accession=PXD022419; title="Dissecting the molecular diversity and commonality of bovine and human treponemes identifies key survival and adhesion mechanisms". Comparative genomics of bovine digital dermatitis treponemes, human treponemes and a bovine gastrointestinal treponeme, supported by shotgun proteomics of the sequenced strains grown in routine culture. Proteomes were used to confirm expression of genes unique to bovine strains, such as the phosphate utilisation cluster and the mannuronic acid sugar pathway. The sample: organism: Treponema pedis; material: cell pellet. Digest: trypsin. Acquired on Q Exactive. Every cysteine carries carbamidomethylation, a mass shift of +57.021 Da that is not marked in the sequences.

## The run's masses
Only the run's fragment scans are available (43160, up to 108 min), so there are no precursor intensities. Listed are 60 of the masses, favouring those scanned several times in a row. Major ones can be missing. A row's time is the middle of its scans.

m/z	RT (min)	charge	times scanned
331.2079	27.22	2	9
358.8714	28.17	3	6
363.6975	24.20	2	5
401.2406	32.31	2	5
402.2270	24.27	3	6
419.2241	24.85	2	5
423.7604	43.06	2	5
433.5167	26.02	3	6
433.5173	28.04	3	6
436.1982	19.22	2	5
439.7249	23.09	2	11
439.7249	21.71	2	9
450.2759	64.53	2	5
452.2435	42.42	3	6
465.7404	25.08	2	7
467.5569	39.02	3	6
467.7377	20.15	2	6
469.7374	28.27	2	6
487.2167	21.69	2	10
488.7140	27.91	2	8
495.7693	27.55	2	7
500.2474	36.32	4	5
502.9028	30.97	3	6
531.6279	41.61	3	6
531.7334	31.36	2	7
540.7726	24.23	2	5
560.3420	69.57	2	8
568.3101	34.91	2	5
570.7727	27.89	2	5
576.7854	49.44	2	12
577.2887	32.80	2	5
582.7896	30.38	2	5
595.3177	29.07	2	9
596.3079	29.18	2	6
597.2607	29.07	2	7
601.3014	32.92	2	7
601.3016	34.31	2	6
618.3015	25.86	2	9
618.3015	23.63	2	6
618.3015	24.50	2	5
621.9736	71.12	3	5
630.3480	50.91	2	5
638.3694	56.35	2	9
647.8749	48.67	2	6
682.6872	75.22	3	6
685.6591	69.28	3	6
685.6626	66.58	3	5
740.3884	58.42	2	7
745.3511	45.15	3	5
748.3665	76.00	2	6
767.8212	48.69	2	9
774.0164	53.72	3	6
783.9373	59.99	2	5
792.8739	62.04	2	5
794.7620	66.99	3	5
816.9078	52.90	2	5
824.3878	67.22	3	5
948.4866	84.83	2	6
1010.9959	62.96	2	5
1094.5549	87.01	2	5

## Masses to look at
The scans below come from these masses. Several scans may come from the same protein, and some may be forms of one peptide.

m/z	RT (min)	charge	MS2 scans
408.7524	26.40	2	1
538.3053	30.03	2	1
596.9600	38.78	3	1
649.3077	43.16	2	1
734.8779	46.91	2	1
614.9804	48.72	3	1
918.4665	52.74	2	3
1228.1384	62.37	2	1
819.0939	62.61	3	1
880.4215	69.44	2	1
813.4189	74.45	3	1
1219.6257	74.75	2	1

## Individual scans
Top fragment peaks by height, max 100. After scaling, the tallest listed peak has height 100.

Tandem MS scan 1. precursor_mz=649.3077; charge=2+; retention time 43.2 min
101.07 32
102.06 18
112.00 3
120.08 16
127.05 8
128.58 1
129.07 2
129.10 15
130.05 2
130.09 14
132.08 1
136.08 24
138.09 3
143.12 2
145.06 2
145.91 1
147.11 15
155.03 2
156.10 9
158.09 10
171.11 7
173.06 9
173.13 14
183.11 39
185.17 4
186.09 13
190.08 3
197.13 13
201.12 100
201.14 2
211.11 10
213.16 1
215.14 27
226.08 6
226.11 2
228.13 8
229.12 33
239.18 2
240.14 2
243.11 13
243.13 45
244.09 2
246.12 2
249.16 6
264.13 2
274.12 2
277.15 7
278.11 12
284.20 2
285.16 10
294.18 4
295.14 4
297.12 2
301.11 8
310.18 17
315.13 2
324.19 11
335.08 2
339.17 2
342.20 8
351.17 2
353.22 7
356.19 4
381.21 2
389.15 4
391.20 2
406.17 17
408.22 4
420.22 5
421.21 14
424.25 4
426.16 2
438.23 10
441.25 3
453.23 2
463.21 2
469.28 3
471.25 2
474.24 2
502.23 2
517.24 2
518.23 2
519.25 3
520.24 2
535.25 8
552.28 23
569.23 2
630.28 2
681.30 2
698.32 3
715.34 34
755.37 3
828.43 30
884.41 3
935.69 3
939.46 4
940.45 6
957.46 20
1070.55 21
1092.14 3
Peak annotations: 102.06 is imm. E, 120.08 is imm. F, 129.10 is y1-H2O, 130.09 is y1-NH3, 145.06 is a2, 147.11 is y1, 173.06 is b2, 277.15 is y2-NH3, 294.18 is y2, 301.11 is b3, 441.25 is y3, 552.28 is y4-H2O, 755.37 is y6, 884.41 is y7
Best candidate: GDQIENAEFFK
Est. probability: 0.90
Other possibilities: none found
Source protein: UDP-N-acetylglucosamine--N-acetylmuramyl-(pentapeptide) pyrophosphoryl-undecaprenol N-acetylglucosamine transferase (murG, S5ZWT2, Treponema pedis)
Apparently also in the isolation window: EVLEIYNQYK (2+, m/z 649.84): 229.12 is b2, 310.18 is y2, 342.20 is b3, 438.23 is y3, 471.25 is b4, 715.34 is y5, 828.43 is y6, 957.46 is y7, 1070.55 is y8

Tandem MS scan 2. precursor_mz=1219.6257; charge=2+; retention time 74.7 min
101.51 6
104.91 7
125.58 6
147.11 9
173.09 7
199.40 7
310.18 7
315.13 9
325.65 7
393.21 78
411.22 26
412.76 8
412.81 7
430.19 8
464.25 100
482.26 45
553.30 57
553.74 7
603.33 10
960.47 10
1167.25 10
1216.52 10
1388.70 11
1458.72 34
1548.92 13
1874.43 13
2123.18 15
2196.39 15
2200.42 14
Peak annotations: 147.11 is y1, 173.09 is internal TA, 310.18 is b3, 315.13 is internal AADG, 393.21 is b4-H2O, 411.22 is b4, 464.25 is b5-H2O, 482.26 is b5, 553.30 is b6, 603.33 is y5, 960.47 is y8, 1458.72 is y13
Best candidate: (-17.03)-QVVTAAADGAIAGIWAGHYIDDIK
Est. probability: 0.90
Other possibilities: none found
Source protein: Thioredoxin reductase (trxB, S6A3N3, Treponema pedis)

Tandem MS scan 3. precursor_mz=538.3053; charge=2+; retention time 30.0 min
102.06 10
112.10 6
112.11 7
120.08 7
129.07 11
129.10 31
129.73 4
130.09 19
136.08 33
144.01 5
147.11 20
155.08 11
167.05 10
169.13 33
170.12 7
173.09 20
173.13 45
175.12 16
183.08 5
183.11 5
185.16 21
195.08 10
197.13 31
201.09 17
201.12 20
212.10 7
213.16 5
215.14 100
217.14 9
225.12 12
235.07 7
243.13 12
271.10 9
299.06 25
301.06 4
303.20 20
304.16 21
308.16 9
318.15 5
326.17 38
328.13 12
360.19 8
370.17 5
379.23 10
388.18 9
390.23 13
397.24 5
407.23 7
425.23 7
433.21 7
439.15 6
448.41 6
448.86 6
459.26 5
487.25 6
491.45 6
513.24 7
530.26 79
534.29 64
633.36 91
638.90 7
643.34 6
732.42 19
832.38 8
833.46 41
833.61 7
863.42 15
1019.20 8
Peak annotations: 102.06 is a1, 129.10 is y1-H2O, 130.09 is y1-NH3, 147.11 is y1, 173.13 is internal TV-CO, 183.11 is internal TV-H2O, 201.12 is internal TV, 215.14 is a2, 225.12 is b2-H2O, 243.13 is b2, 303.20 is y3, 326.17 is b3-H2O, 390.23 is y4, 425.23 is b4-H2O, 459.26 is y5-H2O, 534.29 is y6, 633.36 is y7, 732.42 is y8, 833.46 is y9
Best candidate: EITVVGSSGVK
Est. probability: 0.99
Other possibilities: none found
Source protein: Pyridine nucleotide-disulfide oxidoreductase (TPE_2252, S6A4S5, Treponema pedis)

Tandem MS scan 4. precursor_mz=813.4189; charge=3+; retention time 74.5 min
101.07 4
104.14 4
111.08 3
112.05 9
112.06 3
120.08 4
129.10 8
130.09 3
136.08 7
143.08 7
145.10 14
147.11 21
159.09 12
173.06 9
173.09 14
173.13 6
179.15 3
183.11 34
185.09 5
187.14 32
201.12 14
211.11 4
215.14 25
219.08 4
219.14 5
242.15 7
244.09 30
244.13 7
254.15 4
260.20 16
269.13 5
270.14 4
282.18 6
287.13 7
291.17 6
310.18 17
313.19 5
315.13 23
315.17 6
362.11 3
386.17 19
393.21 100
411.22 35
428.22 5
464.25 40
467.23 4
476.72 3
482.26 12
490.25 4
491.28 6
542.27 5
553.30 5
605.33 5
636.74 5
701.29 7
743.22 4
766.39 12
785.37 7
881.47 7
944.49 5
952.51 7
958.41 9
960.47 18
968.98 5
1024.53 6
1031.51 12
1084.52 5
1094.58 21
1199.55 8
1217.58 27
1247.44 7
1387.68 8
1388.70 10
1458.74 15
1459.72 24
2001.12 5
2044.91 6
Same neutral mass as scan 2, at another charge and at about the same time. The peaks in common include scan 2's b3, b4, b5, b6, y1, y8 and y13.
Peak annotations: 101.07 is imm. Q, 129.10 is y1-H2O, 130.09 is y1-NH3, 136.08 is imm. Y, 143.08 is internal AA, 145.10 is internal TA-CO, 147.11 is y1, 159.09 is imm. W, 173.06 is internal DG, 173.09 is internal TA, 173.13 is internal VT-CO, 183.11 is a2, 201.12 is internal VT, 211.11 is b2, 242.15 is internal GAI, 244.09 is internal ADG, 244.13 is internal TAA, 260.20 is y2, 282.18 is a3, 310.18 is b3, 313.19 is internal GAIA, 315.13 is internal AADG, 315.17 is internal TAAA, 393.21 is b4-H2O, 411.22 is b4, 464.25 is b5-H2O, 482.26 is b5, 490.25 is y4, 553.30 is b6, 766.39 is y6, 960.47 is y8, 1031.51 is y9, 1217.58 is y10, 1387.68 is y12, 1458.74 is y13
Best candidate: (-17.03)-QVVTAAADGAIAGIWAGHYIDDIK
Est. probability: 0.99
Other possibilities: none found
Source protein: Thioredoxin reductase (trxB, S6A3N3, Treponema pedis)

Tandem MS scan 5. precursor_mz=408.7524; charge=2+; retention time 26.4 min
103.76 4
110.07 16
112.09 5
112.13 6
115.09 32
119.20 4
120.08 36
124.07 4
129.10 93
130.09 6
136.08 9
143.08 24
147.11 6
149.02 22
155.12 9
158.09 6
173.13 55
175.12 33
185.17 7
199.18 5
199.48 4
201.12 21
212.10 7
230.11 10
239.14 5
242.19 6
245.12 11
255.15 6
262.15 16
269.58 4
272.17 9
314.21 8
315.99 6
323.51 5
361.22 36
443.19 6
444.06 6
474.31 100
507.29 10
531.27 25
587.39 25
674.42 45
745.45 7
Peak annotations: 112.09 is imm. R-NH3, 115.09 is a2, 143.08 is b2, 158.09 is y1-NH3, 173.13 is internal SI-CO, 175.12 is y1, 201.12 is internal SI, 212.10 is b3-H2O, 230.11 is b3, 245.12 is y2-NH3, 262.15 is y2, 314.21 is internal SII, 361.22 is y3, 474.31 is y4, 587.39 is y5, 674.42 is y6, 745.45 is y7
Best candidate: AASIIVSR
Est. probability: 0.99
Other possibilities: none found
Source protein: UDP-N-acetylglucosamine--N-acetylmuramyl-(pentapeptide) pyrophosphoryl-undecaprenol N-acetylglucosamine transferase (murG, S5ZWT2, Treponema pedis)

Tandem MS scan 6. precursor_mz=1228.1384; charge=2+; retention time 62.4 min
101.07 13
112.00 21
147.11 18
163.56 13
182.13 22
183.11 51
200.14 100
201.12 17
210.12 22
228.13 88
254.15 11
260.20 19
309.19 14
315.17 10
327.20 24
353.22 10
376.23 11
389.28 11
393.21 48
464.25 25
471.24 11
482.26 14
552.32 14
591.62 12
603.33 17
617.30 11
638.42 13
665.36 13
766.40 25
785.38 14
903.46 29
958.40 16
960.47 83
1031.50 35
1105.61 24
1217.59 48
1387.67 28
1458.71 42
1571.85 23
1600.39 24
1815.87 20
Relative to scan 2, the neutral mass is about 17.03 Da heavier. The peaks in common include that scan's y1, y5, y8 and y13. Shifted by that mass: scan 2's b3 to 327.20.
Peak annotations: 101.07 is a1, 147.11 is y1, 183.11 is internal VT-H2O, 200.14 is a2, 201.12 is internal VT, 210.12 is b2-H2O, 228.13 is b2, 260.20 is y2, 309.19 is b3-H2O, 315.17 is internal TAAA, 327.20 is b3, 471.24 is internal GHYI, 482.26 is b5-NH3, 552.32 is b6-H2O, 603.33 is y5, 766.40 is y6, 903.46 is y7, 960.47 is y8, 1031.50 is y9, 1217.59 is y10, 1387.67 is y12, 1458.71 is y13, 1571.85 is y14
Best candidate: QVVTAAADGAIAGIWAGHYIDDIK
Est. probability: 0.99
Other possibilities: none found
Source protein: Thioredoxin reductase (trxB, S6A3N3, Treponema pedis)

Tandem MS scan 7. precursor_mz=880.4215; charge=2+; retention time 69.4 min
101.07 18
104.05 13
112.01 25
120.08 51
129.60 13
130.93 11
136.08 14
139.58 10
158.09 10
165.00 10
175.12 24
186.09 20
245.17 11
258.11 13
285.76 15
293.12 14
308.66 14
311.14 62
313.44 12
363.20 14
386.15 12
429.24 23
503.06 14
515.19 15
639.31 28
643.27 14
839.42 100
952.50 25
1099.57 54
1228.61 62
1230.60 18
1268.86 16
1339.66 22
Peak annotations: 101.07 is a1, 104.05 is imm. M, 120.08 is imm. F, 158.09 is a2, 175.12 is y1, 186.09 is b2, 258.11 is internal QE, 363.20 is y3, 386.15 is b4-H2O, 515.19 is b5-NH3, 639.31 is y5, 839.42 is y7, 952.50 is y8, 1099.57 is y9, 1228.61 is y10, 1339.66 is y11-NH3
Best candidate: QGSMQEFISLFETSR
Est. probability: 0.99
Other possibilities: none found
Source protein: ABC transporter (TPE_1806, S5ZVG7, Treponema pedis)

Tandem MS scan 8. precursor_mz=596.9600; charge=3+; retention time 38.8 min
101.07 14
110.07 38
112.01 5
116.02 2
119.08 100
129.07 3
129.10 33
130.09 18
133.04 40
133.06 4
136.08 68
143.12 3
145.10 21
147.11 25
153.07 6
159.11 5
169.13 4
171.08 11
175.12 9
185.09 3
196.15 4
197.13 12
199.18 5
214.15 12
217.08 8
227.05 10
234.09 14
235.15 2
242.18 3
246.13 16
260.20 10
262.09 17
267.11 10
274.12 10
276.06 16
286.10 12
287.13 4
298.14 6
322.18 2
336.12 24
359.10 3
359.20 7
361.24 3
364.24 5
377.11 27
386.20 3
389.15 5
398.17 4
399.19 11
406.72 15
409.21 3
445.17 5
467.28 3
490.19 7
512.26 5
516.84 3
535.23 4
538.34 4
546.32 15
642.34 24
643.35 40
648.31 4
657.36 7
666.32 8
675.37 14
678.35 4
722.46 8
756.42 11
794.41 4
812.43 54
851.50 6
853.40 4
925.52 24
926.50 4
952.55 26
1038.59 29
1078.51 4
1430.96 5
Peak annotations: 101.07 is imm. Q, 110.07 is imm. H, 129.10 is y1-H2O, 130.09 is y1-NH3, 133.04 is imm. C(cam), 147.11 is y1, 234.09 is a2, 242.18 is y2-H2O, 260.20 is y2, 262.09 is b2, 287.13 is internal GQT, 359.10 is internal CTD-H2O, 361.24 is y3, 364.24 is internal LIH, 377.11 is internal CTD, 389.15 is internal DCI, 406.72 is y7^2, 490.19 is internal TDCI, 546.32 is y5, 657.36 is y6-H2O, 675.37 is y6, 794.41 is y7-H2O, 812.43 is y7, 925.52 is y8, 1038.59 is y9
Best candidate: TCTDCILIHEGQTLK
Est. probability: 0.98
Other possibilities: none found
Source protein: ABC transporter (TPE_1806, S5ZVG7, Treponema pedis)

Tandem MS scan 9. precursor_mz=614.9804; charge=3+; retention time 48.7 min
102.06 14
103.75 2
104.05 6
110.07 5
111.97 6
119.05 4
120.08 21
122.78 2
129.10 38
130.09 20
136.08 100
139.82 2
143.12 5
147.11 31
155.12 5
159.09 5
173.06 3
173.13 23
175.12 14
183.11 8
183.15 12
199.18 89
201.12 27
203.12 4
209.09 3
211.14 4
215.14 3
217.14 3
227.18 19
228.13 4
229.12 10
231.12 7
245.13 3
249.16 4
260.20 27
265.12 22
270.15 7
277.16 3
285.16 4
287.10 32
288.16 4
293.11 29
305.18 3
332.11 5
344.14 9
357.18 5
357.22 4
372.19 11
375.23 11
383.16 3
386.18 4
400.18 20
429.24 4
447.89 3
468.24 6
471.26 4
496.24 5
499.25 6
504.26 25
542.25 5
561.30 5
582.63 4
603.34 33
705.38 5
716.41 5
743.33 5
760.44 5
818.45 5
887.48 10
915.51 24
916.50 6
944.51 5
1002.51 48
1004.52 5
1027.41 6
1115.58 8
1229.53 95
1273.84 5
Peak annotations: 102.06 is imm. E, 104.05 is imm. M, 129.10 is y1-H2O, 130.09 is y1-NH3, 136.08 is imm. Y, 147.11 is y1, 265.12 is a2, 293.11 is b2, 332.11 is internal TDD, 542.25 is internal PLTDD, 705.38 is y6, 818.45 is y7, 915.51 is y8
Best candidate: YEVMLYEPLTDDVKK
Est. probability: 0.65
Other possibilities: none found
Source protein: ABC transporter (TPE_1806, S5ZVG7, Treponema pedis), if the peptide is right
Apparently also in the isolation window: ILDGNIVEDIK (2+, m/z 614.84): 227.18 is b2, 260.20 is y2, 504.26 is y4, 603.34 is y5, 716.41 is y6, 887.48 is y8, 1002.51 is y9

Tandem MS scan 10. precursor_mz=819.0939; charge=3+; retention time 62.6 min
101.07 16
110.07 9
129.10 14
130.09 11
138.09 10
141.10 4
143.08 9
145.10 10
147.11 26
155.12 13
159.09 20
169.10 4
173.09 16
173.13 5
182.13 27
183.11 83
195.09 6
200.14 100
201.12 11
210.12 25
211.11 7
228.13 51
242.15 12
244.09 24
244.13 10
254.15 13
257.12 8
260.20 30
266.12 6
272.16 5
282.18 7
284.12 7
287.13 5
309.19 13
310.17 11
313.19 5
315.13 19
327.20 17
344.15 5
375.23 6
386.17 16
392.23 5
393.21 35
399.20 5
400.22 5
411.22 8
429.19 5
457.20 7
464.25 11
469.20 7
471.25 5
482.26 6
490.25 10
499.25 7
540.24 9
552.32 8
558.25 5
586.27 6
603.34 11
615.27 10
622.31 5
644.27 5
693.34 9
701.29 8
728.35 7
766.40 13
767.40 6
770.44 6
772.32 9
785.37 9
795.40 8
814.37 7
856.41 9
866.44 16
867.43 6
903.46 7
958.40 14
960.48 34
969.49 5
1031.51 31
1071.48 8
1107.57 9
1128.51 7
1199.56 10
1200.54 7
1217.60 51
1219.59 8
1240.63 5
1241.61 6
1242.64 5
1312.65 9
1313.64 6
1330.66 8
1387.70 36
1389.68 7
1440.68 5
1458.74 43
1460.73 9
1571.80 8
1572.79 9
The same neutral mass as scan 6, in a different charge state and at about the same time. The peaks in common include scan 6's y5, y6, y7, y8, y9, y10, y12 and y13.
Peak annotations: 101.07 is a1, 110.07 is imm. H, 129.10 is y1-H2O, 130.09 is y1-NH3, 143.08 is internal AA, 145.10 is internal TA-CO, 147.11 is y1, 159.09 is imm. W, 173.09 is internal TA, 173.13 is internal VT-CO, 183.11 is internal VT-H2O, 195.09 is internal GH, 200.14 is a2, 201.12 is internal VT, 210.12 is b2-H2O, 211.11 is b2-NH3, 228.13 is b2, 242.15 is internal GAI, 244.09 is internal ADG, 244.13 is internal TAA, 254.15 is internal VTA-H2O, 260.20 is y2, 266.12 is internal AGH, 272.16 is internal VTA, 309.19 is b3-H2O, 310.17 is b3-NH3, 313.19 is internal GAIA, 315.13 is internal AADG, 327.20 is b3, 344.15 is internal IDD, 375.23 is y3, 411.22 is b4-NH3, 429.19 is internal AGHY, 482.26 is b5-NH3, 490.25 is y4, 552.32 is b6-H2O, 603.34 is y5, 766.40 is y6, 795.40 is b9-H2O, 866.44 is b10-H2O, 867.43 is b10-NH3, 903.46 is y7, 960.48 is y8, 1031.51 is y9, 1217.60 is y10, 1387.70 is y12, 1458.74 is y13
Best candidate: QVVTAAADGAIAGIWAGHYIDDIK
Est. probability: 0.99
Other possibilities: none found
Source protein: Thioredoxin reductase (trxB, S6A3N3, Treponema pedis)

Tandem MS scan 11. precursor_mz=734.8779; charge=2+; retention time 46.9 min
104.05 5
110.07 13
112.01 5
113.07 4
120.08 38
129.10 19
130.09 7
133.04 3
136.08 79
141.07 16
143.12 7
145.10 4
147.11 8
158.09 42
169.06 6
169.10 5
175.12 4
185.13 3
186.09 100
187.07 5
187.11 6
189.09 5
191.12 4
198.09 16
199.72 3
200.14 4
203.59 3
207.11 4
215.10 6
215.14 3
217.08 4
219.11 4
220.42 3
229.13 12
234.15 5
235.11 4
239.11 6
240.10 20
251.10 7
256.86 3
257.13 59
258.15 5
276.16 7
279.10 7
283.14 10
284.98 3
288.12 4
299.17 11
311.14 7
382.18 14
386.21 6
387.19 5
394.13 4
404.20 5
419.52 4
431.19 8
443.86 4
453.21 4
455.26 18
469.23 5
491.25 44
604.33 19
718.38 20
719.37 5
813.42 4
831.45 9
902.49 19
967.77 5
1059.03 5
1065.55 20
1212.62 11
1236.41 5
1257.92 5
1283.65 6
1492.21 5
Peak annotations: 120.08 is imm. F, 129.10 is y1-H2O, 130.09 is y1-NH3, 136.08 is imm. Y, 147.11 is y1, 158.09 is a2, 169.06 is b2-NH3, 185.13 is internal AL, 186.09 is b2, 191.12 is internal AF-CO, 207.11 is internal YA-CO, 219.11 is internal AF, 229.13 is a3, 235.11 is internal YA, 239.11 is b3-H2O, 240.10 is b3-NH3, 257.13 is b3, 258.15 is y2-H2O, 276.16 is y2, 283.14 is internal FY-CO, 299.17 is internal ALN, 311.14 is internal FY, 382.18 is internal AFY, 386.21 is y3-H2O, 387.19 is y3-NH3, 404.20 is b4, 453.21 is internal AAFY, 491.25 is y4, 604.33 is y5, 718.38 is y6, 831.45 is y7, 902.49 is y8, 1065.55 is b10, 1212.62 is y10, 1283.65 is y11
Best candidate: NAAFYALNISQEK
Est. probability: 0.99
Other possibilities: none found
Source protein: Pyridine nucleotide-disulfide oxidoreductase (TPE_2252, S6A4S5, Treponema pedis)

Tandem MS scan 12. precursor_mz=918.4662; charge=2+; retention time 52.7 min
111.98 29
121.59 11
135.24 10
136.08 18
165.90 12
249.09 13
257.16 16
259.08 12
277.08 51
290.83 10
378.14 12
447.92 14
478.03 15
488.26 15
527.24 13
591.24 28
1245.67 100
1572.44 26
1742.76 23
Peak annotations: 136.08 is imm. Y, 249.09 is a2, 257.16 is y2-H2O, 259.08 is b2-H2O, 277.08 is b2, 378.14 is b3, 591.24 is b5, 1245.67 is y12
Best candidate: M(+15.99)ETNVPGIYGVGDVIQK
Est. probability: 0.60
Other possibilities: none found
Source protein: Thioredoxin reductase (trxB, S6A3N3, Treponema pedis), if the peptide is right

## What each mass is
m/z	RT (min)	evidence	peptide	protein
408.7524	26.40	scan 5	AASIIVSR	murG
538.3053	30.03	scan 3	EITVVGSSGVK	Pyridine nucleotide-disulfide oxidoreductase (S6A4S5)
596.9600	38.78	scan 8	TCTDCILIHEGQTLK	ABC transporter (S5ZVG7)
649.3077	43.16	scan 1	GDQIENAEFFK	murG
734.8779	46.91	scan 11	NAAFYALNISQEK	Pyridine nucleotide-disulfide oxidoreductase (S6A4S5)
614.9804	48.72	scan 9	YEVMLYEPLTDDVKK (uncertain)	ABC transporter (S5ZVG7), if the peptide is right
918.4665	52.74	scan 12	M(+15.99)ETNVPGIYGVGDVIQK (uncertain)	trxB, if the peptide is right
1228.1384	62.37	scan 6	QVVTAAADGAIAGIWAGHYIDDIK	trxB
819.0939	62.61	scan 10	QVVTAAADGAIAGIWAGHYIDDIK	trxB
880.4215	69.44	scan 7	QGSMQEFISLFETSR	ABC transporter (S5ZVG7)
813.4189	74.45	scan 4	(-17.03)-QVVTAAADGAIAGIWAGHYIDDIK	trxB
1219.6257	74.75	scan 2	(-17.03)-QVVTAAADGAIAGIWAGHYIDDIK	trxB

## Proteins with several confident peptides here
- Scans 1 and 5: 2 peptides of UDP-N-acetylglucosamine--N-acetylmuramyl-(pentapeptide) pyrophosphoryl-undecaprenol N-acetylglucosamine transferase (murG, S5ZWT2, Treponema pedis). These scans cover residues 276-283 and 311-321 of its 382 residues.
- Scans 3 and 11: 2 peptides of Pyridine nucleotide-disulfide oxidoreductase (TPE_2252, S6A4S5, Treponema pedis). These scans cover residues 99-109 and 320-332 of its 426 residues.
- Scans 7 and 8: 2 peptides of ABC transporter (TPE_1806, S5ZVG7, Treponema pedis). These scans cover residues 205-234 of its 310 residues. Scan 9 may belong here too.